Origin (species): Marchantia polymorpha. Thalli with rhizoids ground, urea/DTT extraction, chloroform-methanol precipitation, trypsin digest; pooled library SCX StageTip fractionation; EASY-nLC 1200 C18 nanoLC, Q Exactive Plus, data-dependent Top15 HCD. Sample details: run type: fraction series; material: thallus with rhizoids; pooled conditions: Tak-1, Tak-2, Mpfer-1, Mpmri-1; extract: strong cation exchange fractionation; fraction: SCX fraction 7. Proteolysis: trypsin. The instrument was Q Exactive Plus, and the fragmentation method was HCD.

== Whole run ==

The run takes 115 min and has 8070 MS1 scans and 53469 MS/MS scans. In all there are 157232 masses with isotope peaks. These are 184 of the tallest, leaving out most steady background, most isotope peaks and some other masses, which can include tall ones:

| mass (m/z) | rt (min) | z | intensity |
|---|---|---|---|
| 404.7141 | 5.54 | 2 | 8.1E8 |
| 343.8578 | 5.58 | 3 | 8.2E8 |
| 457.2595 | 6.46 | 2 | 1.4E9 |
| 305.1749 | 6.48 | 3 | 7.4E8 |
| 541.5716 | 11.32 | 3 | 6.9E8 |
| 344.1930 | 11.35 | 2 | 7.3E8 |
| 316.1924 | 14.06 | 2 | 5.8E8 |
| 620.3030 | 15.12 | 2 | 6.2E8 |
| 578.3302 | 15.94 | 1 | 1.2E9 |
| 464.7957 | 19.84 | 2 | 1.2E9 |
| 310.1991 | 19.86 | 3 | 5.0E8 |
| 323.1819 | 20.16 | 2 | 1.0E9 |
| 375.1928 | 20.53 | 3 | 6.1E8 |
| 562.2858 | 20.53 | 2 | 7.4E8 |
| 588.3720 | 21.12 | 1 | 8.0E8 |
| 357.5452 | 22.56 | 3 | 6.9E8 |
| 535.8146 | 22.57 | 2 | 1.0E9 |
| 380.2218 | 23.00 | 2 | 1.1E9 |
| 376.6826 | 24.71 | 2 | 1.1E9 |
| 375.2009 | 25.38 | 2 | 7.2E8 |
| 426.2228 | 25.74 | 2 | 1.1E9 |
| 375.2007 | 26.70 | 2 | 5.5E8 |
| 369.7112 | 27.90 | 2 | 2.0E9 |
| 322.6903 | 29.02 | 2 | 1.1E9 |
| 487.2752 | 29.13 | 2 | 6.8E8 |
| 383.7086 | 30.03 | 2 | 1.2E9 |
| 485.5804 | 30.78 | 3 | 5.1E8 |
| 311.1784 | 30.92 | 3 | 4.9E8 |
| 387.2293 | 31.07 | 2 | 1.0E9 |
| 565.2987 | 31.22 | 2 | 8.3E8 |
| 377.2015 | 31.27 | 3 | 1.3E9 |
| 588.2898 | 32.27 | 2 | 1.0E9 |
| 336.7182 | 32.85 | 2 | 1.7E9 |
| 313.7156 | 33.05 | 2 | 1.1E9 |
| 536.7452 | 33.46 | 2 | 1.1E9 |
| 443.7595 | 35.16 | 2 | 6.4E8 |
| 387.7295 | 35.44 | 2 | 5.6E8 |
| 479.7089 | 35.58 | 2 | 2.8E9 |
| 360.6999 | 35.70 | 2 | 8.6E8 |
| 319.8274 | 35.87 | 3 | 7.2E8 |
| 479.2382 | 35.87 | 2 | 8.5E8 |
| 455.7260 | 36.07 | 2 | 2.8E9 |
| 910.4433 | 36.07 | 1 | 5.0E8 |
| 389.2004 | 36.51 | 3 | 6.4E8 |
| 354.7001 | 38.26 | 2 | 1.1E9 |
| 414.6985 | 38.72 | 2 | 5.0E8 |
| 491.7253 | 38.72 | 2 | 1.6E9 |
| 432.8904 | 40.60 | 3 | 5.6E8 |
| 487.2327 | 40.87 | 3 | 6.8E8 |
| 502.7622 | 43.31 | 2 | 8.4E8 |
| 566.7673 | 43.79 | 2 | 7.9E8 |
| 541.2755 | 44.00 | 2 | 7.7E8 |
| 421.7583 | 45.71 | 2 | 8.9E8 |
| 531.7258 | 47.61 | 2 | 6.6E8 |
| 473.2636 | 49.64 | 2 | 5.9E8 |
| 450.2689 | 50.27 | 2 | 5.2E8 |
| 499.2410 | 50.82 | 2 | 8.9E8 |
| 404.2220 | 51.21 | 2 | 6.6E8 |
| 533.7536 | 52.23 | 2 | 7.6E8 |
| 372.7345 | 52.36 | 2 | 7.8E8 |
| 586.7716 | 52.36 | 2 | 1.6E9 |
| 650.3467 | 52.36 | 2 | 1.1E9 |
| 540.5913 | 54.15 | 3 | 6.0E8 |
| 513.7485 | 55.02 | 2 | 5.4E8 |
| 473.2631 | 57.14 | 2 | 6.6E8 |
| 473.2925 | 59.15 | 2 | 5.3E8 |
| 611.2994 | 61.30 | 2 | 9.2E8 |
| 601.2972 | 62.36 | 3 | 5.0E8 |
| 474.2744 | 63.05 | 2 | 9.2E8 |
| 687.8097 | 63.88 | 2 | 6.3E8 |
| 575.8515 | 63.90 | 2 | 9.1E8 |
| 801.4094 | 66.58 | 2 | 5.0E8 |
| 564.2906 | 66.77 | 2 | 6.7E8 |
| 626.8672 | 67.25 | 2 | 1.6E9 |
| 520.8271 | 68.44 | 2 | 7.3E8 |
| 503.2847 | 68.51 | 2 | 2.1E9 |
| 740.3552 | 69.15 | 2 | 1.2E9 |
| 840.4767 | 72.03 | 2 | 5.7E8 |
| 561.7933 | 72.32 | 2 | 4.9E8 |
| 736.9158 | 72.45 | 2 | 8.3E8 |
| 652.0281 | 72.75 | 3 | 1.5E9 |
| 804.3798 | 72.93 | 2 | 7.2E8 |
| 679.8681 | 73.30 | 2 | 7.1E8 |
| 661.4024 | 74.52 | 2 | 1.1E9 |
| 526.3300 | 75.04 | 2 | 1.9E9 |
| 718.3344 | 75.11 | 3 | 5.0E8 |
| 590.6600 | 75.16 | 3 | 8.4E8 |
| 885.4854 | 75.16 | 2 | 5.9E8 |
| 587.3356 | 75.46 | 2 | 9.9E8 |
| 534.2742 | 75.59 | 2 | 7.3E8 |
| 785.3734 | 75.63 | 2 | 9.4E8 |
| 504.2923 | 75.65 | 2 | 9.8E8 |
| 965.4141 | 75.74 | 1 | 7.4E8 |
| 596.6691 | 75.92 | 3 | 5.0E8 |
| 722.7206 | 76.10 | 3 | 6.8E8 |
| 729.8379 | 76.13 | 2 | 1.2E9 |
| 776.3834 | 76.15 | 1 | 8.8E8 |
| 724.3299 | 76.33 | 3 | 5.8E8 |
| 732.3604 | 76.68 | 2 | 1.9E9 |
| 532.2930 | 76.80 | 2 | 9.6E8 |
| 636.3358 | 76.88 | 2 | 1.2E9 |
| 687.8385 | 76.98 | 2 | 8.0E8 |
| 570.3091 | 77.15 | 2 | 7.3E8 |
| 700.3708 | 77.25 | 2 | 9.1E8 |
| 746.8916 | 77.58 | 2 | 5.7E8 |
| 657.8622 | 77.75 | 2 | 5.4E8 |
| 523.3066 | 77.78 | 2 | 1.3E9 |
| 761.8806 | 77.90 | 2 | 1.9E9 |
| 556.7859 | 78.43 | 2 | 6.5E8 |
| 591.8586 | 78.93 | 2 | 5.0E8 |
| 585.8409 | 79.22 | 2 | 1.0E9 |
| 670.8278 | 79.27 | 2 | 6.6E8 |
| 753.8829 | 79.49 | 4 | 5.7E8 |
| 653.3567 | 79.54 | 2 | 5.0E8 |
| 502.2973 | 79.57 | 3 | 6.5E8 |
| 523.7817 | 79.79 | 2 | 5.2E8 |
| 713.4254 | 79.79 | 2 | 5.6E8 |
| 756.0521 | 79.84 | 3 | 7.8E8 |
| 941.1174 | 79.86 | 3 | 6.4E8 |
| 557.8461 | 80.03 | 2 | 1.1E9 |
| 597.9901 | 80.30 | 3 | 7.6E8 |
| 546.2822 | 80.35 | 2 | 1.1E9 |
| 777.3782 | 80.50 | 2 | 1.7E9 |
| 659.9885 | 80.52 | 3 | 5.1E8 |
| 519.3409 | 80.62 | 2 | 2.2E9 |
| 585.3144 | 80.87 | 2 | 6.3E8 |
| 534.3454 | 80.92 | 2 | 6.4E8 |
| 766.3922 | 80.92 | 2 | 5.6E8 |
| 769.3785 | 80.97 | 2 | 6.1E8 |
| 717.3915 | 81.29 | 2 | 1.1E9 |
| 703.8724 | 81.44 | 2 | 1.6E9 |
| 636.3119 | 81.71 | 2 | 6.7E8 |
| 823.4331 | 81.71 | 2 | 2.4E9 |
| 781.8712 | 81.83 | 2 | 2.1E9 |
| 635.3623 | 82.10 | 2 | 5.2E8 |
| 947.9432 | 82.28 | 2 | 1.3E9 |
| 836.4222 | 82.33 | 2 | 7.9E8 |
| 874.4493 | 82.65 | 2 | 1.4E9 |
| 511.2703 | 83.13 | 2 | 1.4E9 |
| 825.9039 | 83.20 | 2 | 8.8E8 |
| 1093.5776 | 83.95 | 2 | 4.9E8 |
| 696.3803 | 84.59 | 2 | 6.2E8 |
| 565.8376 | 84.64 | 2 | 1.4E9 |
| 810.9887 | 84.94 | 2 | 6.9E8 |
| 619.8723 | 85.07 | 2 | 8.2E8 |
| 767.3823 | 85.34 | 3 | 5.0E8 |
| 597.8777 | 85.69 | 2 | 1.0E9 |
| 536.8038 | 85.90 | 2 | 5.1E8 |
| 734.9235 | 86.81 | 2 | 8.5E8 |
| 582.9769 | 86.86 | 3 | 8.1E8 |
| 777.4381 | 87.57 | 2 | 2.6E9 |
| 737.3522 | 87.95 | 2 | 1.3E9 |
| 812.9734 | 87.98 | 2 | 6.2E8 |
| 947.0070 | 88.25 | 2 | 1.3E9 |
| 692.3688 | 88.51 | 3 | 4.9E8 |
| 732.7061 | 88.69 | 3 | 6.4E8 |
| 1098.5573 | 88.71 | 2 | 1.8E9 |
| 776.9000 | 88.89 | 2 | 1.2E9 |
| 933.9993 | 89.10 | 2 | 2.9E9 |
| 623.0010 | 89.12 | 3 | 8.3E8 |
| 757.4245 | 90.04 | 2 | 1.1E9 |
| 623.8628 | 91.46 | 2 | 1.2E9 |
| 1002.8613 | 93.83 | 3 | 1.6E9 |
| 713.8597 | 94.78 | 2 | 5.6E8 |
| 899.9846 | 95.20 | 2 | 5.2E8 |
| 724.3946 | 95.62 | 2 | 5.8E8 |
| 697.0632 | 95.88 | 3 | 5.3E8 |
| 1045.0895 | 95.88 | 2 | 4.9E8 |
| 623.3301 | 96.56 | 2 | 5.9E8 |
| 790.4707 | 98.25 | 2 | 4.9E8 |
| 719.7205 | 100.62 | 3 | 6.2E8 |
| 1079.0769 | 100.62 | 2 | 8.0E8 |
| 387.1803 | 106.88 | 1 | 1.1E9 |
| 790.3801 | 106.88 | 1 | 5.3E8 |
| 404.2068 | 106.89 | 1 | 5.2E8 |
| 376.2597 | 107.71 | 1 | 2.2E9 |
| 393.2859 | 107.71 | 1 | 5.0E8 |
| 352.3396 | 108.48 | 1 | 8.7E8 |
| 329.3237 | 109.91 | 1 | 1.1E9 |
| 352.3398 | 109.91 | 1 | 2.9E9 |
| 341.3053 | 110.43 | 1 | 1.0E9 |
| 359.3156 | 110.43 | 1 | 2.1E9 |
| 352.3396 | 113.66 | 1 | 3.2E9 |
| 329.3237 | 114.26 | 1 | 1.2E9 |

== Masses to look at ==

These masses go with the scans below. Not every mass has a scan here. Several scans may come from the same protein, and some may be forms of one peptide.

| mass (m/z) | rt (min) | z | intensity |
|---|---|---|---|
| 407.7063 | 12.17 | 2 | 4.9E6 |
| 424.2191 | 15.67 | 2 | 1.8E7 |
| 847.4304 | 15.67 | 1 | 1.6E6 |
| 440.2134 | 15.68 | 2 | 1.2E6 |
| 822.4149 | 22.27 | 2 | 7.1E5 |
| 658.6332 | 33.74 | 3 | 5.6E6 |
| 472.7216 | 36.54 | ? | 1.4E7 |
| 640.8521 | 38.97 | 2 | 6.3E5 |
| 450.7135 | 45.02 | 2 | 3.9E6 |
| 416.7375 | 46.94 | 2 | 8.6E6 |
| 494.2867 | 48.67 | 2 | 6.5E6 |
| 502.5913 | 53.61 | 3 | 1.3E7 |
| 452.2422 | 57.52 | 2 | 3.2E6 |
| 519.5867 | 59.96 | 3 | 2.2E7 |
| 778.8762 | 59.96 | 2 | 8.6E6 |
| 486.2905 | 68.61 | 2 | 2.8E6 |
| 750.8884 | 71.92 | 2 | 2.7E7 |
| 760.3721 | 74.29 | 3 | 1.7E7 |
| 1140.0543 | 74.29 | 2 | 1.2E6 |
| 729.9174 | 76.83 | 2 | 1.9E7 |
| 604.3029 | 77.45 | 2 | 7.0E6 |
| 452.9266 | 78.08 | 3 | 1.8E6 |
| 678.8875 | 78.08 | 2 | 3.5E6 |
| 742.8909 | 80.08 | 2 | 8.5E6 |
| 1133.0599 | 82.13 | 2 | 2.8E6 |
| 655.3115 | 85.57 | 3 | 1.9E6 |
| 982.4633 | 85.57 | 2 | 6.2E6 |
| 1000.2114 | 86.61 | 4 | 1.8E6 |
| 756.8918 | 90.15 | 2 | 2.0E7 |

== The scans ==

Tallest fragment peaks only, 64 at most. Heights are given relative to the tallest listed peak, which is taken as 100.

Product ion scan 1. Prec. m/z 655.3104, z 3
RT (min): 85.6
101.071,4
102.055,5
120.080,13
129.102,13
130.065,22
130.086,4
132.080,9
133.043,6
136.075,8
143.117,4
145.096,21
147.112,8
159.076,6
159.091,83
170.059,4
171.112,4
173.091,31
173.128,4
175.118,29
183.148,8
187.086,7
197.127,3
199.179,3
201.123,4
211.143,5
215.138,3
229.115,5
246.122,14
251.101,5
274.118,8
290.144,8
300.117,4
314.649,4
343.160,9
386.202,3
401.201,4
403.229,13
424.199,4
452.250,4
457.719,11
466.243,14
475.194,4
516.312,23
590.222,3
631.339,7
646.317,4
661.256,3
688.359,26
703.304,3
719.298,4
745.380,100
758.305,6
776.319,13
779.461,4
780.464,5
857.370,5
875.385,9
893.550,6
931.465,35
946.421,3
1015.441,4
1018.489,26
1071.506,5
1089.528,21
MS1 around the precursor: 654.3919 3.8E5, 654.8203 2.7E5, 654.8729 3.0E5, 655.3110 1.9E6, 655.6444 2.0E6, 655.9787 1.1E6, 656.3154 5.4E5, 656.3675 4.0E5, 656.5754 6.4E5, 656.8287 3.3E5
Proposed peptide: TALDTGC(cam)GVASWGGDLLDR (0.99)
Identified fragments: 133.04 immonium C(cam), 143.12 VA-CO internal, 145.10 a2, 159.08 TG internal, 159.09 immonium W, 171.11 VA internal, 173.09 b2, 175.12 y1, 201.12 LD-CO internal, 229.12 LD internal, 246.12 SW-CO internal, 274.12 SW internal, 290.14 y2, 343.16 GGDL internal, 386.20 y3-NH3, 401.20 b4, 403.23 y3, 457.72 y8-NH3^2, 516.31 y4, 631.34 y5, 688.36 y6, 719.30 b7, 745.38 y7, 758.31 b8-H2O, 776.32 b8, 857.37 b9-H2O, 875.39 b9, 931.47 y8, 946.42 b10, 1015.44 b11-H2O, 1018.49 y9, 1071.51 y10-H2O, 1089.53 y10

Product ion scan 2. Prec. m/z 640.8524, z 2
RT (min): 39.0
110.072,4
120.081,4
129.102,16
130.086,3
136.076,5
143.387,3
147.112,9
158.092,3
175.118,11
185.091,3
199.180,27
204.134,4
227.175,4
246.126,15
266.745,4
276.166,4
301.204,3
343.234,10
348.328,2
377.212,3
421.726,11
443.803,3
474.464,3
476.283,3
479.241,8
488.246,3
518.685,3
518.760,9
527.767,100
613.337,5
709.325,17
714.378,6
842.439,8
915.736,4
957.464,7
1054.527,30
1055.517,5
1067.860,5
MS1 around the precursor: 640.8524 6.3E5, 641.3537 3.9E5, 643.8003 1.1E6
Proposed peptide: LIPDGATHVTTR (0.99)
Identified fragments: 110.07 immonium H, 158.09 y1-NH3, 175.12 y1, 199.18 a2, 227.18 b2, 276.17 y2, 377.21 y3, 421.73 y8^2, 476.28 y4, 479.24 y9^2, 518.76 y10-H2O^2, 527.77 y10^2, 613.34 y5, 714.38 y6, 842.44 y8, 957.46 y9, 1054.53 y10

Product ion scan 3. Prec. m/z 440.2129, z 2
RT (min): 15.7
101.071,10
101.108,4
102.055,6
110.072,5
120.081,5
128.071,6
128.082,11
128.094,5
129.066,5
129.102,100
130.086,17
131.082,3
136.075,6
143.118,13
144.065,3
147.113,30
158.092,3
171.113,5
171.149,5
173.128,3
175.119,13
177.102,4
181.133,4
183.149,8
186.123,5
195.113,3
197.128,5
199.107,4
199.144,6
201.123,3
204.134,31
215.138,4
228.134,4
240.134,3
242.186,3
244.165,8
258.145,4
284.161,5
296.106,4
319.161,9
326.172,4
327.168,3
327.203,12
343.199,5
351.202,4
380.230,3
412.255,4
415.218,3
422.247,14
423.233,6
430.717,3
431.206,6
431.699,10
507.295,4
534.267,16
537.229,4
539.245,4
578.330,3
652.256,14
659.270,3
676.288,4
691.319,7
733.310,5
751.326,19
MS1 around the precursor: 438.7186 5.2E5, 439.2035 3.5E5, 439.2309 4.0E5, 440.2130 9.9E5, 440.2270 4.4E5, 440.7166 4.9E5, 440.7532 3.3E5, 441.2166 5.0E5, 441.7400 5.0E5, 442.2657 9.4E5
Proposed peptide: KVDW(diox)DGK (0.90)
Identified fragments: 101.11 a1, 129.10 y1-H2O, 130.09 y1-NH3, 147.11 y1, 186.12 y2-H2O, 204.13 y2, 319.16 y3, 326.17 b3-NH3, 343.20 b3, 431.21 p-H2O^2, 431.70 p-NH3^2, 537.23 y4, 652.26 y5, 659.27 b5-NH3, 676.29 b5, 733.31 b6, 751.33 y6

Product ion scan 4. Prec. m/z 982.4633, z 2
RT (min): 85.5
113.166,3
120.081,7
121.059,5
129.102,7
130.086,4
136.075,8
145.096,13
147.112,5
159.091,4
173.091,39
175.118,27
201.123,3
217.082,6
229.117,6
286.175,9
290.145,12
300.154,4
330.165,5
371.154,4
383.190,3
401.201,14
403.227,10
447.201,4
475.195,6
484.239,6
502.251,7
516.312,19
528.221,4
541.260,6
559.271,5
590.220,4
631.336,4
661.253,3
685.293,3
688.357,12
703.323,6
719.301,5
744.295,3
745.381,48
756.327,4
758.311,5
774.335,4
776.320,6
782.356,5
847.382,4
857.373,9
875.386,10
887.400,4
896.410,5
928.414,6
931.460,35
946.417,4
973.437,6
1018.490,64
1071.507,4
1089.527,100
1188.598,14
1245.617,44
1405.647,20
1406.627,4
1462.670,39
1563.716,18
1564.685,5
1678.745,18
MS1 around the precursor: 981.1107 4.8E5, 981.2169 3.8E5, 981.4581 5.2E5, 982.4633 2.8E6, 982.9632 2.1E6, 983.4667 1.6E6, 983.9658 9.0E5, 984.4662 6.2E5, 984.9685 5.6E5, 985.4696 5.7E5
The same neutral mass as scan 1, in a different charge state and at about the same time. The peaks in common include scan 1's y3, y4, y5, y6, y7, y8, y9 and y10.
Proposed peptide: TALDTGC(cam)GVASWGGDLLDR (0.99)
Identified fragments: 145.10 a2, 159.09 immonium W, 173.09 b2, 175.12 y1, 201.12 LD-CO internal, 217.08 DT internal, 229.12 LD internal, 286.18 b3, 290.15 y2, 300.15 ALD internal, 330.17 LDT internal, 383.19 b4-H2O, 401.20 b4, 403.23 y3, 484.24 b5-H2O, 502.25 b5, 516.31 y4, 541.26 b6-H2O, 559.27 b6, 631.34 y5, 688.36 y6, 703.32 y13^2, 719.30 b7, 745.38 y7, 758.31 b8-H2O, 776.32 b8, 782.36 y15^2, 857.37 b9-H2O, 875.39 b9, 896.41 y17^2, 928.41 b10-H2O, 931.46 y8, 946.42 b10, 1018.49 y9, 1071.51 y10-H2O, 1089.53 y10, 1188.60 y11, 1245.62 y12, 1405.65 y13, 1462.67 y14, 1563.72 y15, 1678.75 y16

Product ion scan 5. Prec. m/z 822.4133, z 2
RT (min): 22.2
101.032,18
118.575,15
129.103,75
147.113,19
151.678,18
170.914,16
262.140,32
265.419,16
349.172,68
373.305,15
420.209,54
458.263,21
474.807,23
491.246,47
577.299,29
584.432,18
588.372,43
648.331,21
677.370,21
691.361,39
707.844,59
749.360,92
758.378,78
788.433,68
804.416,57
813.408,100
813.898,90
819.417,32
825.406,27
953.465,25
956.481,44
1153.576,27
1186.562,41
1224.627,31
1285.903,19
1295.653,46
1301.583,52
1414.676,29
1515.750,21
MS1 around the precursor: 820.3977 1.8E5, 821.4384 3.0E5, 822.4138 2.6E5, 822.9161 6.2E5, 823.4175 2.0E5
Proposed peptide: KTIDETHQSLAASDK (0.99)
Identified fragments: 129.10 y1-H2O, 147.11 y1, 262.14 y2, 349.17 y3, 420.21 y4, 458.26 b4, 491.25 y5, 577.30 b10^2, 648.33 b12^2, 691.36 y7, 707.84 y13^2, 749.36 b14^2, 758.38 y14^2, 813.41 p-H2O^2, 813.90 p-NH3^2, 819.42 y8, 825.41 b7, 953.47 b8, 956.48 y9, 1153.58 b10, 1186.56 y11, 1224.63 b11, 1295.65 b12, 1301.58 y12, 1414.68 y13, 1515.75 y14

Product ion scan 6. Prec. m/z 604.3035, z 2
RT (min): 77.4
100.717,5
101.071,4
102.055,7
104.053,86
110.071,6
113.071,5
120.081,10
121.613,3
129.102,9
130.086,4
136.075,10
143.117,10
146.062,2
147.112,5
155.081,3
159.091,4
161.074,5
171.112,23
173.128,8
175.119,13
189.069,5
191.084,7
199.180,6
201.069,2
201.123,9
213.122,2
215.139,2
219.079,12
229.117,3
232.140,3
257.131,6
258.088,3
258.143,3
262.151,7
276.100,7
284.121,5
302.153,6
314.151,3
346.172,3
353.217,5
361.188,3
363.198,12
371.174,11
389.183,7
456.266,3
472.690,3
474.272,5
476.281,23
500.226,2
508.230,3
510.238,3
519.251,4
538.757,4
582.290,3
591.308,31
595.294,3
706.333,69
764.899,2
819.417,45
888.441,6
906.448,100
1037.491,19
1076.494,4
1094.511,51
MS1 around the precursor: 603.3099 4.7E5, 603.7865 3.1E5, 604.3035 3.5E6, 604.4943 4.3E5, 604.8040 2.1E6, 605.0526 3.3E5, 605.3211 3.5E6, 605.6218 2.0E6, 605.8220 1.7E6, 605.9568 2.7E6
Proposed peptide: LGMSLDDLTSR (0.99)
Identified fragments: 104.05 immonium M, 143.12 a2, 161.07 GM-CO internal, 171.11 b2, 173.13 SL-CO internal, 175.12 y1, 189.07 GM internal, 191.08 MS-CO internal, 201.07 MS-H2O internal, 201.12 SL internal, 215.14 LT internal, 219.08 MS internal, 229.12 LD internal, 258.09 GMS-H2O internal, 262.15 y2, 276.10 GMS internal, 302.15 b3, 346.17 y3-NH3, 361.19 a4, 363.20 y3, 371.17 b4-H2O, 389.18 b4, 476.28 y4, 510.24 y9-H2O^2, 519.25 y9^2, 538.76 y10-H2O^2, 591.31 y5, 595.29 p-H2O^2, 706.33 y6, 819.42 y7, 888.44 y8-H2O, 906.45 y8, 1037.49 y9, 1076.49 y10-H2O, 1094.51 y10

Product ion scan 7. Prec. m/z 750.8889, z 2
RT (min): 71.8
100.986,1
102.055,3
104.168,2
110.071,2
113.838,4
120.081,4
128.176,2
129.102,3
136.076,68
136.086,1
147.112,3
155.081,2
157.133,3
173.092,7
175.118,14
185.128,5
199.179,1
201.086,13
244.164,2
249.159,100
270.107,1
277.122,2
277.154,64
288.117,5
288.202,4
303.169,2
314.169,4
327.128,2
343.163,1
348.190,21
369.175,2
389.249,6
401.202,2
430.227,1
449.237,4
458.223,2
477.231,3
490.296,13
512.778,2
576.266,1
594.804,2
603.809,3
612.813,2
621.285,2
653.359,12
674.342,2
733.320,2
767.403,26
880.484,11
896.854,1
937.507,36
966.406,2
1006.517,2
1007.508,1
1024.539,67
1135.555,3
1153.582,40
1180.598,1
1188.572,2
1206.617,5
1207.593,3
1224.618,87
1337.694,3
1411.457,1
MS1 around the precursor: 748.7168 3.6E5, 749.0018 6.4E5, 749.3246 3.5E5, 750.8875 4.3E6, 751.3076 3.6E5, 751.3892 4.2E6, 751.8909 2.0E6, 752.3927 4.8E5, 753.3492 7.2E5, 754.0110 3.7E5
Proposed peptide: YLAESGLNYTTIR (0.99)
Identified fragments: 102.06 immonium E, 136.08 immonium Y, 157.13 LA-CO internal, 173.09 AE-CO internal, 175.12 y1, 185.13 LA internal, 201.09 AE internal, 249.16 a2, 270.11 AES-H2O internal, 277.15 b2, 288.12 AES internal, 288.20 y2, 314.17 LAE internal, 348.19 b3, 389.25 y3, 401.20 LAES internal, 449.24 a4, 477.23 b4, 490.30 y4, 512.78 y9^2, 603.81 y11-H2O^2, 612.81 y11^2, 621.29 b6, 653.36 y5, 767.40 y6, 880.48 y7, 937.51 y8, 1007.51 y9-NH3, 1024.54 y9, 1153.58 y10, 1206.62 y11-H2O, 1207.59 y11-NH3, 1224.62 y11, 1337.69 y12

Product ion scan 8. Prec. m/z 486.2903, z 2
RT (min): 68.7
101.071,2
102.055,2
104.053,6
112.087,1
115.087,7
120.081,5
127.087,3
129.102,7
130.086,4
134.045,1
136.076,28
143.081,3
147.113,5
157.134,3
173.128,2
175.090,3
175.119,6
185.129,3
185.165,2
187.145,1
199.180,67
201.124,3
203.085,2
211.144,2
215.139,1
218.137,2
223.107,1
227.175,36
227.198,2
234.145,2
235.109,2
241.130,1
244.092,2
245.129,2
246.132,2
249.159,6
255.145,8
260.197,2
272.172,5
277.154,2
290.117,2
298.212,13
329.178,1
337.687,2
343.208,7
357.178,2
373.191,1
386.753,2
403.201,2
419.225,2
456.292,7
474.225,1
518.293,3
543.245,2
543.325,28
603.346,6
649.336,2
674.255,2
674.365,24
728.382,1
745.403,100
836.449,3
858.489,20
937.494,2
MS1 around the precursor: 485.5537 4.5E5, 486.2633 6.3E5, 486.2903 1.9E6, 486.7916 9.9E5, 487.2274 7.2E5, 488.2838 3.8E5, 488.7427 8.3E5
Proposed peptide: ILAMSLAPR (0.99)
Identified fragments: 104.05 immonium M, 112.09 immonium R-NH3, 157.13 LA-CO internal, 173.13 SL-CO internal, 175.09 AM-CO internal, 175.12 y1, 185.13 LA internal, 199.18 a2, 201.12 SL internal, 203.09 AM internal, 227.18 b2, 255.15 y2-NH3, 272.17 y2, 290.12 AMS internal, 298.21 b3, 337.69 y6^2, 343.21 y3, 403.20 LAMS internal, 456.29 y4, 543.33 y5, 674.37 y6, 728.38 y7-NH3, 745.40 y7, 858.49 y8

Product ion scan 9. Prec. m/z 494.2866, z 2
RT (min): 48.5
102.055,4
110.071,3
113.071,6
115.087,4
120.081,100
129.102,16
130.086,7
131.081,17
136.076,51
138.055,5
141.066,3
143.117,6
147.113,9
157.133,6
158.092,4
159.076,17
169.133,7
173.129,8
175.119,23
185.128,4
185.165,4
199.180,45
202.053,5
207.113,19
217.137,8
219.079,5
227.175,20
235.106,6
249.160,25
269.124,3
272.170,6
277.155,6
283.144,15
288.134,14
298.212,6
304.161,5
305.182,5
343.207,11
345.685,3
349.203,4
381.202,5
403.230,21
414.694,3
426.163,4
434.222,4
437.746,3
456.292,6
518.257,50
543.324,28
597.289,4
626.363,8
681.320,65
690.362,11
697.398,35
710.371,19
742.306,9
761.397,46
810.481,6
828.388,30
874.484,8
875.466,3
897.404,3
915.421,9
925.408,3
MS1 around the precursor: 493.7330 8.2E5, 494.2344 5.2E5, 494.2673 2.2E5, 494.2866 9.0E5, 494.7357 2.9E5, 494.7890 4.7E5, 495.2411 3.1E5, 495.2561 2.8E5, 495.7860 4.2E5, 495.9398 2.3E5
Relative to scan 8, this peptide measures about 15.99 Da heavier. Shared peaks include that scan's b2, b3, y1, y2, y3, y4 and y5. Moved by the same mass, divided by the ion's charge: that scan's y6 to 690.36, y6^2 to 345.69, y7 to 761.40, y8 to 874.48.
Proposed peptide: ILAM(ox)SLAPR (0.99)
Identified fragments: 158.09 y1-NH3, 175.12 y1, 199.18 a2, 227.18 b2, 272.17 y2, 298.21 b3, 343.21 y3, 345.69 y6^2, 349.20 y7-CH4SO^2, 381.20 y7^2, 437.75 y8^2, 456.29 y4, 543.32 y5, 626.36 y6-CH4SO, 690.36 y6, 697.40 y7-CH4SO, 761.40 y7, 810.48 y8-CH4SO, 874.48 y8
Probable second peptide in the scan: ASFYDVER, charge 2, m/z 493.73; its peaks: 159.08 b2, 304.16 y2, 403.23 y3, 518.26 y4, 681.32 y5, 828.39 y6, 915.42 y7

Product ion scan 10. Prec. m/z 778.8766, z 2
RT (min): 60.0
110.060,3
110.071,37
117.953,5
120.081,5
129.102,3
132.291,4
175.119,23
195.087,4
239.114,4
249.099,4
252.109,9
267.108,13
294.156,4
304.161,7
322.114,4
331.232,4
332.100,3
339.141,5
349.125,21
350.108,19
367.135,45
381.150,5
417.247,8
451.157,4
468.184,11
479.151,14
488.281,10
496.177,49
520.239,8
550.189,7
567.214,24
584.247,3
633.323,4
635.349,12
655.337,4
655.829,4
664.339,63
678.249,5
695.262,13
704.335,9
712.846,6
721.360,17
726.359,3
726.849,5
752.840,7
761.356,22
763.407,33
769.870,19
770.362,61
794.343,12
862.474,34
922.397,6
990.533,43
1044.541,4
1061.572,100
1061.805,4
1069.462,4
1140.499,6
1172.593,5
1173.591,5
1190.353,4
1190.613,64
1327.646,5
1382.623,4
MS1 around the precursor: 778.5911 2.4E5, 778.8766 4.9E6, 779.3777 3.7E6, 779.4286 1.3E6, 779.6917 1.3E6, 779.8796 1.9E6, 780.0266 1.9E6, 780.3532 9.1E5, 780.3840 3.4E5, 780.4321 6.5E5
Proposed peptide: DNHEAQVQFALER (0.99)
Identified fragments: 110.07 immonium H, 120.08 immonium F, 175.12 y1, 239.11 HE-CO internal, 249.10 HE-H2O internal, 252.11 NH internal, 267.11 HE internal, 304.16 y2, 339.14 a3, 349.13 b3-H2O, 350.11 b3-NH3, 367.14 b3, 381.15 NHE internal, 417.25 y3, 468.18 a4, 479.15 b4-NH3, 488.28 y4, 496.18 b4, 550.19 b5-NH3, 567.21 b5, 635.35 y5, 655.34 y11-H2O^2, 655.83 y11-NH3^2, 664.34 y11^2, 678.25 b6-NH3, 712.85 y12-NH3^2, 721.36 y12^2, 763.41 y6, 769.87 p-H2O^2, 770.36 p-NH3^2, 794.34 b7, 862.47 y7, 922.40 b8, 990.53 y8, 1044.54 y9-NH3, 1061.57 y9, 1069.46 b9, 1140.50 b10, 1172.59 y10-H2O, 1173.59 y10-NH3, 1190.61 y10, 1382.62 b12

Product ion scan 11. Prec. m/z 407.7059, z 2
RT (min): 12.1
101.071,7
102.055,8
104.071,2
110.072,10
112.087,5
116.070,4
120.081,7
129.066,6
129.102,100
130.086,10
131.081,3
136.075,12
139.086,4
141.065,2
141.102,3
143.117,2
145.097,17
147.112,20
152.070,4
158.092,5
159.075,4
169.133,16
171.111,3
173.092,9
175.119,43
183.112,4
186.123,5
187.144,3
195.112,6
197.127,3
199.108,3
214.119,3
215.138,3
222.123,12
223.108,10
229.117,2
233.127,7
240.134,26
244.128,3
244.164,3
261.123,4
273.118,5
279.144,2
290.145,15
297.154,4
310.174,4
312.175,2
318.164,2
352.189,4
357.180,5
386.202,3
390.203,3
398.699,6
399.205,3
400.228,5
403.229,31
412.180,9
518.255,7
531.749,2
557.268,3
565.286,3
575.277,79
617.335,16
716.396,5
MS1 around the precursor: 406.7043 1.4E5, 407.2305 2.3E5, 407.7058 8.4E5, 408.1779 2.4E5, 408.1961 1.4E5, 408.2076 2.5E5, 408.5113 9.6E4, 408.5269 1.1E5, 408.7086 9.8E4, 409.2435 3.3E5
Proposed peptide: (pyro)-QKGDLDR (0.99)
Identified fragments: 101.07 immonium Q, 112.09 immonium R-NH3, 158.09 y1-NH3, 175.12 y1, 186.12 KG internal, 222.12 b2-H2O, 223.11 b2-NH3, 229.12 DL internal, 240.13 b2, 273.12 y2-NH3, 279.14 b3-H2O, 290.15 y2, 297.15 b3, 352.19 y6^2, 386.20 y3-NH3, 398.70 p-H2O^2, 403.23 y3, 412.18 b4, 518.26 y4, 557.27 y5-H2O, 575.28 y5

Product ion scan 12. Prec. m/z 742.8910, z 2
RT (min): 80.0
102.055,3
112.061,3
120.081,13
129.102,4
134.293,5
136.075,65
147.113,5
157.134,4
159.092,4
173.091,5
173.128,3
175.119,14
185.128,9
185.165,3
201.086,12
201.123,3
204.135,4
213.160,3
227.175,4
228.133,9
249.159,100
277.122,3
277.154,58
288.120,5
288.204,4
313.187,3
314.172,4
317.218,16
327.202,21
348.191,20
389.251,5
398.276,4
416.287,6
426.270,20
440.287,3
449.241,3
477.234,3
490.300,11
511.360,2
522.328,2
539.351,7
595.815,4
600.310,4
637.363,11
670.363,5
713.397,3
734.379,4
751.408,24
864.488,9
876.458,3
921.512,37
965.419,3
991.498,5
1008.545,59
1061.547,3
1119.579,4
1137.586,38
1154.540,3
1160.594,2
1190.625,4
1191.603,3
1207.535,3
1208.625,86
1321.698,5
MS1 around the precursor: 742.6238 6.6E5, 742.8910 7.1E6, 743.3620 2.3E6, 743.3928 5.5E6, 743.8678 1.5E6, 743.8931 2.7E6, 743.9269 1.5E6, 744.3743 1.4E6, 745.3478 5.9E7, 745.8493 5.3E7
Proposed peptide: YLAESGLNFTTIR (0.99)
Identified fragments: 102.06 immonium E, 120.08 immonium F, 136.08 immonium Y, 173.09 AE-CO internal, 175.12 y1, 201.09 AE internal, 228.13 LN internal, 249.16 a2, 277.15 b2, 288.12 AES internal, 288.20 y2, 314.17 LAE internal, 348.19 b3, 389.25 y3, 449.24 a4, 477.23 b4, 490.30 y4, 595.82 y11-H2O^2, 637.36 y5, 751.41 y6, 864.49 y7, 921.51 y8, 1008.55 y9, 1119.58 y10-H2O, 1137.59 y10, 1190.63 y11-H2O, 1191.60 y11-NH3, 1208.63 y11, 1321.70 y12
Probable second peptide in the scan: LAFYDYIGNNPAK, charge 2, m/z 743.37; its peaks: 147.11 y1, 185.13 b2, 600.31 y6, 713.40 y7, 876.46 y8, 1154.54 y10

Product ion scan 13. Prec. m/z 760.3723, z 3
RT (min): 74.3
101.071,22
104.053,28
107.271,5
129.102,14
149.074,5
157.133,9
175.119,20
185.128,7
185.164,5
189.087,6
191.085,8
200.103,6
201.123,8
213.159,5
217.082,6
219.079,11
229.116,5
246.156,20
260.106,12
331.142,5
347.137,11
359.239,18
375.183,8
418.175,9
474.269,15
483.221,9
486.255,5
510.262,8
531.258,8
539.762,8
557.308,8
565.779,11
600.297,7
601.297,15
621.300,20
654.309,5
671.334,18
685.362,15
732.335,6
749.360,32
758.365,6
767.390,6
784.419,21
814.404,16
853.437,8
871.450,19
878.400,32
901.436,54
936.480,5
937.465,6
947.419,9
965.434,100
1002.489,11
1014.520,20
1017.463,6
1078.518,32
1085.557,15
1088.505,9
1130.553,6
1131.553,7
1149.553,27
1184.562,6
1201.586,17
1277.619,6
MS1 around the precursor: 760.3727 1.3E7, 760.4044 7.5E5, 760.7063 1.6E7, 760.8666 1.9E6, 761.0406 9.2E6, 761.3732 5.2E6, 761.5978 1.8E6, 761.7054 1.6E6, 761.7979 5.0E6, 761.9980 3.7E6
Proposed peptide: IDKENALSMQALSEQM(ox)DLAR (0.99)
Identified fragments: 101.07 immonium Q, 104.05 immonium M, 157.13 AL-CO internal, 175.12 y1, 185.13 AL internal, 189.09 SE-CO internal, 191.09 SM-CO internal, 200.10 QA internal, 201.12 a2, 217.08 SE internal, 219.08 SM internal, 229.12 b2, 246.16 y2, 260.11 MQ internal, 331.14 MQA internal, 347.14 SMQ internal, 359.24 y3, 375.18 y6^2, 418.18 SMQA internal, 474.27 y4, 483.22 y8^2, 486.26 b4, 539.76 y9^2, 565.78 b10^2, 600.30 b5, 601.30 b11^2, 621.30 y5, 654.31 b6-NH3, 671.33 b6, 685.36 y6-CH4SO, 732.34 y6-NH3, 749.36 y6, 767.39 b7-NH3, 784.42 b7, 814.40 y7-CH4SO, 853.44 b8-H2O, 871.45 b8, 878.40 y7, 901.44 y8-CH4SO, 947.42 y8-H2O, 965.43 y8, 1002.49 b9, 1014.52 y9-CH4SO, 1078.52 y9, 1085.56 y10-CH4SO, 1130.55 b10, 1131.55 y10-H2O, 1149.55 y10, 1184.56 b11-NH3, 1201.59 b11, 1277.62 y11

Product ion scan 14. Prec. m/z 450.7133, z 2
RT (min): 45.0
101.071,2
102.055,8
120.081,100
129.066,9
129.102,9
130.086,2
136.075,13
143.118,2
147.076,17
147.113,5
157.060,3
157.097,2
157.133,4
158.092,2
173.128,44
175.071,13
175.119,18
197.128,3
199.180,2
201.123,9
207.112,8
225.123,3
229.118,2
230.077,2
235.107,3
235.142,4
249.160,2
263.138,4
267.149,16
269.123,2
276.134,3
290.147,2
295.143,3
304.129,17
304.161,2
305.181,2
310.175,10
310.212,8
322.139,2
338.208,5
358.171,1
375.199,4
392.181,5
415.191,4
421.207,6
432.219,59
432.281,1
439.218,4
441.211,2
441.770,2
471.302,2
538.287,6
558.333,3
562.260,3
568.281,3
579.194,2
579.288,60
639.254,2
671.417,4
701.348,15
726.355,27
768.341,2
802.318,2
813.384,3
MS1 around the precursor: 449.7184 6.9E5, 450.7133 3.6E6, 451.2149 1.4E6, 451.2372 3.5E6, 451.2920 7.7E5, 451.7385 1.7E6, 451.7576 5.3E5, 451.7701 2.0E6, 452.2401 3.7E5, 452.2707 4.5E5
Proposed peptide: SSFFGAER (0.99)
Identified fragments: 101.07 GA-CO internal, 102.06 immonium E, 120.08 immonium F, 129.07 GA internal, 147.08 a2, 157.06 b2-H2O, 158.09 y1-NH3, 175.07 b2, 175.12 y1, 207.11 SF-CO internal, 235.11 SF internal, 267.15 FF-CO internal, 276.13 FGA internal, 290.15 y5^2, 295.14 FF internal, 304.13 b3-H2O, 304.16 y2, 322.14 b3, 358.17 y3-NH3, 375.20 y3, 415.19 y4-NH3, 432.22 y4, 562.26 y5-NH3, 579.29 y5, 726.36 y6, 813.38 y7

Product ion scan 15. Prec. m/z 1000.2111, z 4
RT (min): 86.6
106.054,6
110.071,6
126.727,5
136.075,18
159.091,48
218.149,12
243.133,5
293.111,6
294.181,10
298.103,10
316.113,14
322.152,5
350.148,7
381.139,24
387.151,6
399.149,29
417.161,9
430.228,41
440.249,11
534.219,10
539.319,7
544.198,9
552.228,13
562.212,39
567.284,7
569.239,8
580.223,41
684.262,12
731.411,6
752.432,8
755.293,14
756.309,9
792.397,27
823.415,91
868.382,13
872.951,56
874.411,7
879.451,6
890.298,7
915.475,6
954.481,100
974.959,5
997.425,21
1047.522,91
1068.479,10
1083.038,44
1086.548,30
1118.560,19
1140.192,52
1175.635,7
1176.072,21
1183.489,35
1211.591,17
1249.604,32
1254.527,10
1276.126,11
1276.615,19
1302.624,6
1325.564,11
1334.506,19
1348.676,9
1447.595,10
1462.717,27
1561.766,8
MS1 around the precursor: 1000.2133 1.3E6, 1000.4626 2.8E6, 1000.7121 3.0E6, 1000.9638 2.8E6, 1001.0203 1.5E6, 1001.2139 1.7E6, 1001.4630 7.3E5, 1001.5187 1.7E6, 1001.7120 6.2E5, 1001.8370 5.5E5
Proposed peptide: EEGTYPPVC(cam)DDAIEADAAWYVPMRPC(cam)IVPQHPDAK (0.99)
Identified fragments: 110.07 immonium H, 136.08 immonium Y, 159.09 immonium W, 218.15 y2, 243.13 IE internal, 294.18 PPV internal, 298.10 b3-H2O, 316.11 b3, 322.15 WY-CO internal, 350.15 WY internal, 387.15 EADA internal, 399.15 b4-H2O, 417.16 b4, 430.23 y4, 552.23 a5, 562.21 b5-H2O, 567.28 y5, 569.24 PPVC(cam)D internal, 580.22 b5, 684.26 PPVC(cam)DD internal, 756.31 b7-H2O, 792.40 y7, 823.42 y14^2, 872.95 y15^2, 954.48 y16^2, 1047.52 y17^2, 1083.04 y18^2, 1118.56 y19^2, 1140.19 y30^3, 1176.07 y20^2, 1211.59 y21^2, 1334.51 b12, 1447.60 b13

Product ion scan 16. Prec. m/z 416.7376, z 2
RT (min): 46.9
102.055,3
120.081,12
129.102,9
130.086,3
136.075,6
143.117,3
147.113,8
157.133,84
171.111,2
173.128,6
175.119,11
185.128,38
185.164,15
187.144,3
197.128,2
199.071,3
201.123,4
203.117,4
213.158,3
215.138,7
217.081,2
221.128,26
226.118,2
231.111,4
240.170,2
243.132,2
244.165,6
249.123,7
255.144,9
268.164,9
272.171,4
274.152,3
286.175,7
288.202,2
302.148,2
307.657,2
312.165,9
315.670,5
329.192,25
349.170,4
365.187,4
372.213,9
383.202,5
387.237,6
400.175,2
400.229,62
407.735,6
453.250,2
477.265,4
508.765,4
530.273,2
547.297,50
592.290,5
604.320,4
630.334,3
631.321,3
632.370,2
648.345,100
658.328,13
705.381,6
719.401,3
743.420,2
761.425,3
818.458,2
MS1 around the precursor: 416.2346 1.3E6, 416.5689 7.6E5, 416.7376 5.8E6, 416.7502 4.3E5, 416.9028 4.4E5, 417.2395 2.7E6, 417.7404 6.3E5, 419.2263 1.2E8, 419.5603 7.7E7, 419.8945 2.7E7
Proposed peptide: ALTFAGPR (0.99)
Identified fragments: 120.08 immonium F, 157.13 a2, 175.12 y1, 185.13 b2, 187.14 LT-CO internal, 197.13 LT-H2O internal, 215.14 LT internal, 221.13 TF-CO internal, 226.12 AGP internal, 231.11 TF-H2O internal, 249.12 TF internal, 255.14 y2-NH3, 268.16 b3-H2O, 272.17 y2, 274.15 y5^2, 286.18 b3, 312.17 y3-NH3, 315.67 y6-H2O^2, 329.19 y3, 372.21 y7-H2O^2, 383.20 y4-NH3, 400.23 y4, 407.74 p-H2O^2, 530.27 y5-NH3, 547.30 y5, 630.33 y6-H2O, 631.32 y6-NH3, 648.35 y6, 743.42 y7-H2O, 761.43 y7

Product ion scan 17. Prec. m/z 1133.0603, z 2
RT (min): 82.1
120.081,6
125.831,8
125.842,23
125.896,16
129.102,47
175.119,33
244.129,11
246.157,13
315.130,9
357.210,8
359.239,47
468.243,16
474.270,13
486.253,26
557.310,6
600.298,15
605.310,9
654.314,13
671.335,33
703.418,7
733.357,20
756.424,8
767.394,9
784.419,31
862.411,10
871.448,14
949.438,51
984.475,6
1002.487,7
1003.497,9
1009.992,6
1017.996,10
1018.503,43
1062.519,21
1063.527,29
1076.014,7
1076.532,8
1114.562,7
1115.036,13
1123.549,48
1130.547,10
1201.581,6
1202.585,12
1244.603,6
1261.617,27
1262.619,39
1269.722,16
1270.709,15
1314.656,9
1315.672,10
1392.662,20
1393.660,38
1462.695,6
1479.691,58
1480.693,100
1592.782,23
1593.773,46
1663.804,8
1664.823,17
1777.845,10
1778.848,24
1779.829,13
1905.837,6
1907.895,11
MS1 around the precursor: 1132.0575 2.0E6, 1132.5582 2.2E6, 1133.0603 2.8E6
Proposed peptide: IDKENALSMQALSEQMDLAR via the M+2 peak (0.99)
Identified fragments: 175.12 y1, 244.13 DK internal, 246.16 y2, 315.13 ENA internal, 357.21 b3, 359.24 y3, 468.24 b4-H2O, 474.27 y4, 486.25 b4, 600.30 b5, 605.31 y5, 654.31 b6-NH3, 671.34 b6, 733.36 y6, 756.42 a7, 767.39 b7-NH3, 784.42 b7, 862.41 y7, 871.45 b8, 949.44 y8, 984.48 b9-H2O, 1002.49 b9, 1003.50 b9+i, 1018.00 y18^2, 1018.50 y18^2+i, 1062.52 y9, 1063.53 y9+i, 1123.55 p-NH3^2, 1130.55 b10, 1201.58 b11, 1202.59 b11+i, 1244.60 y11-NH3, 1261.62 y11, 1262.62 y11+i, 1314.66 b12, 1392.66 y12, 1393.66 y12+i, 1479.69 y13, 1480.69 y13+i, 1592.78 y14, 1593.77 y14+i, 1663.80 y15, 1777.85 y16, 1778.85 y16+i

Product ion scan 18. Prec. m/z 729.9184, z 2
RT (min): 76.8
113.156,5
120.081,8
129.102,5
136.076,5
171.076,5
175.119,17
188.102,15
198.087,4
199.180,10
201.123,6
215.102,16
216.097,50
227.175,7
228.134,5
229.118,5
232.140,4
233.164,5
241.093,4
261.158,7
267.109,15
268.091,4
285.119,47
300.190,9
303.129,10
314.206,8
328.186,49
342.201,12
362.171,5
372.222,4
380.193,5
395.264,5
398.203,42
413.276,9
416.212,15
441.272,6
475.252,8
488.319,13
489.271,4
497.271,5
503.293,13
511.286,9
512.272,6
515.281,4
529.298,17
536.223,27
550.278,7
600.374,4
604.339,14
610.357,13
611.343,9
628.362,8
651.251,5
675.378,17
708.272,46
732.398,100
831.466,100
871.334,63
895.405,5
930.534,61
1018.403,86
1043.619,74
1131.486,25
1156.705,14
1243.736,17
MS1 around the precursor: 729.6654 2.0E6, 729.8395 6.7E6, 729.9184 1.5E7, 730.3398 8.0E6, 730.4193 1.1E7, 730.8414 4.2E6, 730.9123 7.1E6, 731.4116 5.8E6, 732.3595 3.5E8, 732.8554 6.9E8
Proposed peptide: NTSILVVGATGTLGR (0.99)
Identified fragments: 175.12 y1, 188.10 a2, 198.09 b2-H2O, 199.18 IL-CO internal, 201.12 SI internal, 216.10 b2, 227.18 IL internal, 228.13 VGA internal, 232.14 y2, 285.12 b3-H2O, 303.13 b3, 314.21 SIL internal, 398.20 b4-H2O, 413.28 SILV internal, 416.21 b4, 503.29 y5, 511.29 b5-H2O, 512.27 b5-NH3, 529.30 b5, 600.37 a6, 604.34 y6, 610.36 b6-H2O, 611.34 b6-NH3, 628.36 b6, 675.38 y7, 732.40 y8, 831.47 y9, 930.53 y10, 1043.62 y11, 1156.71 y12, 1243.74 y13

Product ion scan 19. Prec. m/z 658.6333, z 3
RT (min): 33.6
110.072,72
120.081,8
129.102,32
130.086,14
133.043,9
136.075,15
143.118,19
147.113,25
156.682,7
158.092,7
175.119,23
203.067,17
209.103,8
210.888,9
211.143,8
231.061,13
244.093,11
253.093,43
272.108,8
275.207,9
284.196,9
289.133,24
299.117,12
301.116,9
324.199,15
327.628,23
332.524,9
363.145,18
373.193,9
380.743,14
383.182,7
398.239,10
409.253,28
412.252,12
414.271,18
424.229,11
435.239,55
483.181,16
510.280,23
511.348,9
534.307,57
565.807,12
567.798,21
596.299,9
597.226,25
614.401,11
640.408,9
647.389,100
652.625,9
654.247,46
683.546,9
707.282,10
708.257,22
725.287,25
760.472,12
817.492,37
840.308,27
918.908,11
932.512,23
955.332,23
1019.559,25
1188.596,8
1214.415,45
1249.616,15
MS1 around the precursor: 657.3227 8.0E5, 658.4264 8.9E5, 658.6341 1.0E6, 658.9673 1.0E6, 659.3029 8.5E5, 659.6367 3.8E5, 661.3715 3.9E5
Proposed peptide: HDTENGADDSDGILVC(cam)KK (0.99)
Identified fragments: 110.07 immonium H, 129.10 y1-H2O, 130.09 y1-NH3, 133.04 immonium C(cam), 147.11 y1, 203.07 DS internal, 231.06 DD internal, 244.09 EN internal, 253.09 b2, 275.21 y2, 284.20 GIL internal, 289.13 C(cam)K internal, 299.12 b5^2, 301.12 ENG internal, 324.20 y5^2, 327.63 b6^2, 363.15 b7^2, 373.19 LVC(cam) internal, 380.74 y6^2, 409.25 y7^2, 435.24 y3, 483.18 b4, 510.28 y9^2, 534.31 y4, 567.80 y10^2, 597.23 b5, 647.39 y5, 652.63 p-H2O^3, 654.25 b6, 707.28 b7-H2O, 708.26 b7-NH3, 725.29 b7, 760.47 y6, 817.49 y7, 840.31 b8, 918.91 y17^2, 932.51 y8, 955.33 b9, 1019.56 y9, 1214.42 b12, 1249.62 y11

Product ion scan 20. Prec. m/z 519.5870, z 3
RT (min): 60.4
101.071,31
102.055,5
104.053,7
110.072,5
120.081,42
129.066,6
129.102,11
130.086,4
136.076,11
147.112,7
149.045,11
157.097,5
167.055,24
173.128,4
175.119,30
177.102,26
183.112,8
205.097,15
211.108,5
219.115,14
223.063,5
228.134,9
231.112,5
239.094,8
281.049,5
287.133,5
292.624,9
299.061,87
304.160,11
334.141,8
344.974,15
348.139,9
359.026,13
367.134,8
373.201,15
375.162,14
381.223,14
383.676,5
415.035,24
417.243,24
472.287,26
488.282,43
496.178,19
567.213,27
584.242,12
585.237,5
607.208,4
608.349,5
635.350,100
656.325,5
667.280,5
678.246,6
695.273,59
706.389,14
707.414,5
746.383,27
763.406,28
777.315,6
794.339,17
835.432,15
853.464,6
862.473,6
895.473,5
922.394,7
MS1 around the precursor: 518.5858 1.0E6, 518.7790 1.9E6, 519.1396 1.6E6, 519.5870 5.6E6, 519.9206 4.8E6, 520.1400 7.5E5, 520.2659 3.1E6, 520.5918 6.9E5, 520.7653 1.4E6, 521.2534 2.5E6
Same neutral mass as scan 10, in a different charge state and at about the same time. The peaks in common include that scan's b8, y1, y2, y3, y4, y5, y6 and y7.
Proposed peptide: DNHEAQVQFALER (0.99)
Identified fragments: 101.07 immonium Q, 102.06 immonium E, 110.07 immonium H, 120.08 immonium F, 175.12 y1, 228.13 QV internal, 287.13 y2-NH3, 304.16 y2, 348.14 b6^2, 367.13 b3, 373.20 y6-H2O^2, 417.24 y3, 488.28 y4, 496.18 b4, 567.21 b5, 635.35 y5, 667.28 a6, 678.25 b6-NH3, 695.27 b6, 746.38 y6-NH3, 763.41 y6, 777.32 b7-NH3, 794.34 b7, 862.47 y7, 922.39 b8
Probable second peptide in the scan: M(ox)VSDLTGMVVQPHK, charge 3, m/z 519.93; its peaks: 147.11 y1, 334.14 b3, 381.22 y3, 608.35 y5, 707.41 y6, 895.47 y8

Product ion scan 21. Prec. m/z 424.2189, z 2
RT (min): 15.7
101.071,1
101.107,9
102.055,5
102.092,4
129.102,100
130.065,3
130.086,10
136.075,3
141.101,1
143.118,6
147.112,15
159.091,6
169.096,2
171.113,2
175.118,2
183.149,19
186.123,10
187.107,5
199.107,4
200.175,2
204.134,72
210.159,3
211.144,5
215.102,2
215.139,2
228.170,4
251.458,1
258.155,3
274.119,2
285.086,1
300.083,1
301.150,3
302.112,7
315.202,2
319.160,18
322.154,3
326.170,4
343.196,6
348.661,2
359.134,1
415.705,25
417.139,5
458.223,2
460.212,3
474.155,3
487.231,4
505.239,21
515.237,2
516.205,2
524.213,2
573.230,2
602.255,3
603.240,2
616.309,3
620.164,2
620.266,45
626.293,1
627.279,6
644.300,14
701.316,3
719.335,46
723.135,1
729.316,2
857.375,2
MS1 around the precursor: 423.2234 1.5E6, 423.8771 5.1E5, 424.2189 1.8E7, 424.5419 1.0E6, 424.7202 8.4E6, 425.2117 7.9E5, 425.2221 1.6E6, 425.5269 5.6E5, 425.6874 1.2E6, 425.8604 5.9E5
Compared with scan 3, the neutral mass is about 31.99 Da lighter. Recurring here: scan 3's b3, y1, y2 and y3. Moved by the same mass: scan 3's b5 to 644.30, b6 to 701.32, y4 to 505.24, y5 to 620.27, y6 to 719.34.
Proposed peptide: KVDWDGK (0.99)
Identified fragments: 101.11 a1, 129.10 y1-H2O, 130.09 y1-NH3, 147.11 y1, 159.09 immonium W, 186.12 y2-H2O, 187.11 y2-NH3, 200.18 a2, 204.13 y2, 210.16 b2-H2O, 211.14 b2-NH3, 215.10 VD internal, 228.17 b2, 274.12 DW-CO internal, 301.15 y3-H2O, 302.11 DW internal, 315.20 a3, 319.16 y3, 326.17 b3-NH3, 343.20 b3, 359.13 WDG internal, 415.71 p-NH3^2, 417.14 DWD internal, 487.23 y4-H2O, 505.24 y4, 516.21 VDWD internal, 602.26 y5-H2O, 603.24 y5-NH3, 616.31 a5, 620.27 y5, 626.29 b5-H2O, 627.28 b5-NH3, 644.30 b5, 701.32 b6, 719.34 y6

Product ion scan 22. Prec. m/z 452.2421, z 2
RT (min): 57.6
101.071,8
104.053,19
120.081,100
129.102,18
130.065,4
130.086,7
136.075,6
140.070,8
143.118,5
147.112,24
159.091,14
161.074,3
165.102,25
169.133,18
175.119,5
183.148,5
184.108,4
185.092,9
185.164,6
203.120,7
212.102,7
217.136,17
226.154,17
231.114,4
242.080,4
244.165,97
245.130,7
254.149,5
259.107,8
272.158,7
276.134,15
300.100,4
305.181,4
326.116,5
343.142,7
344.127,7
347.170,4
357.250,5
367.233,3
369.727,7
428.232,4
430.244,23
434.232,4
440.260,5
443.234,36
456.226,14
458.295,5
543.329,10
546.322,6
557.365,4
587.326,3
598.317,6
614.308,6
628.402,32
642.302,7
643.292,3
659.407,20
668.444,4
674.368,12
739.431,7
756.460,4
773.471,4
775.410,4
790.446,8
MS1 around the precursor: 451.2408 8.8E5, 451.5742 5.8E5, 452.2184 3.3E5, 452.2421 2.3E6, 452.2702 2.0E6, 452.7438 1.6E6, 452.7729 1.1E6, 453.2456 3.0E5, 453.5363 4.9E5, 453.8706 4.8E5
Proposed peptide: QTMLWPK (0.99)
Identified fragments: 101.07 a1, 104.05 immonium M, 129.10 y1-H2O, 130.09 y1-NH3, 147.11 y1, 159.09 immonium W, 212.10 b2-H2O, 226.15 y2-H2O, 244.17 y2, 343.14 b3-H2O, 344.13 b3-NH3, 430.24 y3, 443.23 p-H2O^2, 456.23 b4-H2O, 543.33 y4, 642.30 b5-H2O, 643.29 b5-NH3, 674.37 y5, 775.41 y6

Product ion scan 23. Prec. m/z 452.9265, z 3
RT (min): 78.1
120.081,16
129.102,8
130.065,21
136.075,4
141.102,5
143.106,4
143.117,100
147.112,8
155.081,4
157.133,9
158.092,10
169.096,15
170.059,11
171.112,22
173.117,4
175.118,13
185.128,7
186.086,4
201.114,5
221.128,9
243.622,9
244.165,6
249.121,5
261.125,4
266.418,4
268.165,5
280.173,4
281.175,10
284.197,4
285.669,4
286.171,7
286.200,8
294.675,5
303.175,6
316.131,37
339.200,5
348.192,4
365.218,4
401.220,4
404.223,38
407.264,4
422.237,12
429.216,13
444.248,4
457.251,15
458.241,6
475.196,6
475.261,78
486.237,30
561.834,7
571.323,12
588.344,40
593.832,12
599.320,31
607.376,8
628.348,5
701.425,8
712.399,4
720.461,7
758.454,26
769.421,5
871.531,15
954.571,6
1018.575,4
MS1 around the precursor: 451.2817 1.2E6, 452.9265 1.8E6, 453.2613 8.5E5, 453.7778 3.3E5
Proposed peptide: GIPAM(ox)LGIIATQR (0.99)
Identified fragments: 141.10 PA-CO internal, 143.12 a2, 157.13 IA-CO internal, 158.09 y1-NH3, 169.10 PA internal, 171.11 b2, 175.12 y1, 185.13 IA internal, 261.13 M(ox)L internal, 268.17 b3, 284.20 LGI internal, 285.67 y5-H2O^2, 294.68 y5^2, 303.18 y2, 316.13 PAM(ox) internal, 339.20 b4, 404.22 y3, 422.24 b5-CH4SO, 429.22 IPAM(ox) internal, 457.25 y4-H2O, 458.24 a5, 475.26 y4, 486.24 b5, 561.83 y11-CH4SO^2, 571.32 y5-NH3, 588.34 y5, 593.83 y11^2, 599.32 b6, 701.43 y6, 758.45 y7, 769.42 b8, 871.53 y8, 954.57 y9-CH4SO, 1018.58 y9

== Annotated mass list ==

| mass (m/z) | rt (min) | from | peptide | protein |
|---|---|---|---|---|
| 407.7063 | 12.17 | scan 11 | (pyro)-QKGDLDR | Methyltransferase (A0A176WNM5) |
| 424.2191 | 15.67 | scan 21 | KVDWDGK | NmrA-like domain-containing protein (A0A176WK64) |
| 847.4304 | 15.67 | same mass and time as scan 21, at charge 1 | KVDWDGK | NmrA-like domain-containing protein (A0A176WK64) |
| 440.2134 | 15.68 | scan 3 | KVDW(diox)DGK | NmrA-like domain-containing protein (A0A176WK64) |
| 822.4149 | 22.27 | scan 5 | KTIDETHQSLAASDK | Methyltransferase (A0A176WNM5) |
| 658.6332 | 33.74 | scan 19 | HDTENGADDSDGILVC(cam)KK | Methyltransferase (A0A176WNM5) |
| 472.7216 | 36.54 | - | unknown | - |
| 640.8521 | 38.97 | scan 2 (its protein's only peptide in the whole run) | LIPDGATHVTTR | Protein kinase domain-containing protein (A0A176W4D7) (rests on one peptide) |
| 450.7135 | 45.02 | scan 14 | SSFFGAER | Methyltransferase (A0A176WNM5) |
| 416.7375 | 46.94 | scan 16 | ALTFAGPR | NmrA-like domain-containing protein (A0A176WK64) |
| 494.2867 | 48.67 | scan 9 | ILAM(ox)SLAPR | Methyltransferase (A0A176WNM5) |
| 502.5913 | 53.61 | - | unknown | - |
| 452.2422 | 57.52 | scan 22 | QTMLWPK | Methyltransferase (A0A176WNM5) |
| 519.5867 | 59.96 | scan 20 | DNHEAQVQFALER | Methyltransferase (A0A176WNM5) |
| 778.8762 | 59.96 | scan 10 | DNHEAQVQFALER | Methyltransferase (A0A176WNM5) |
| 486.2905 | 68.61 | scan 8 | ILAMSLAPR | Methyltransferase (A0A176WNM5) |
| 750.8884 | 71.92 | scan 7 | YLAESGLNYTTIR | NmrA-like domain-containing protein (A0A176WK64) |
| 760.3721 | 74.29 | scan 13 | IDKENALSMQALSEQM(ox)DLAR | Uncharacterized protein (A0A176WH58) |
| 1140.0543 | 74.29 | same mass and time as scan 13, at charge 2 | IDKENALSMQALSEQM(ox)DLAR | Uncharacterized protein (A0A176WH58) |
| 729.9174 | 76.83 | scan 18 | NTSILVVGATGTLGR | NmrA-like domain-containing protein (A0A176WK64) |
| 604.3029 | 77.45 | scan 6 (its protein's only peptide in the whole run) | LGMSLDDLTSR | CCHC-type domain-containing protein (A0A176VXF6) (rests on one peptide) |
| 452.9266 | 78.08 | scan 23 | GIPAM(ox)LGIIATQR | Methyltransferase (A0A176WNM5) |
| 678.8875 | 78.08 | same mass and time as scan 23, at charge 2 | GIPAM(ox)LGIIATQR | Methyltransferase (A0A176WNM5) |
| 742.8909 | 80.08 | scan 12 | YLAESGLNFTTIR | a variant or close relative of NmrA-like domain-containing protein (A0A176WK64) |
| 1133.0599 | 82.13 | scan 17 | IDKENALSMQALSEQMDLAR via the M+2 peak | Uncharacterized protein (A0A176WH58) |
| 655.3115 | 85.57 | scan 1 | TALDTGC(cam)GVASWGGDLLDR | Methyltransferase (A0A176WNM5) |
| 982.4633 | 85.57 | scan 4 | TALDTGC(cam)GVASWGGDLLDR | Methyltransferase (A0A176WNM5) |
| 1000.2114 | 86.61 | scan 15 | EEGTYPPVC(cam)DDAIEADAAWYVPMRPC(cam)IVPQHPDAK | Methyltransferase (A0A176WNM5) |
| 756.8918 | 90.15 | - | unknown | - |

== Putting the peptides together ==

- Scans 1, 4, 5, 8, 9, 10, 11, 14, 15, 19, 20, 22 and 23: 10 peptides of Methyltransferase (AXG93_3791s1070, A0A176WNM5). These scans cover residues 41-48, 78-92, 157-163, 229-247, 249-283, 347-353, 388-422 and 603-620 of its 632 residues.
- Scans 3, 7, 12, 16, 18 and 21: 5 peptides of NmrA-like domain-containing protein (AXG93_2139s1110, A0A176WK64) or of its close relatives.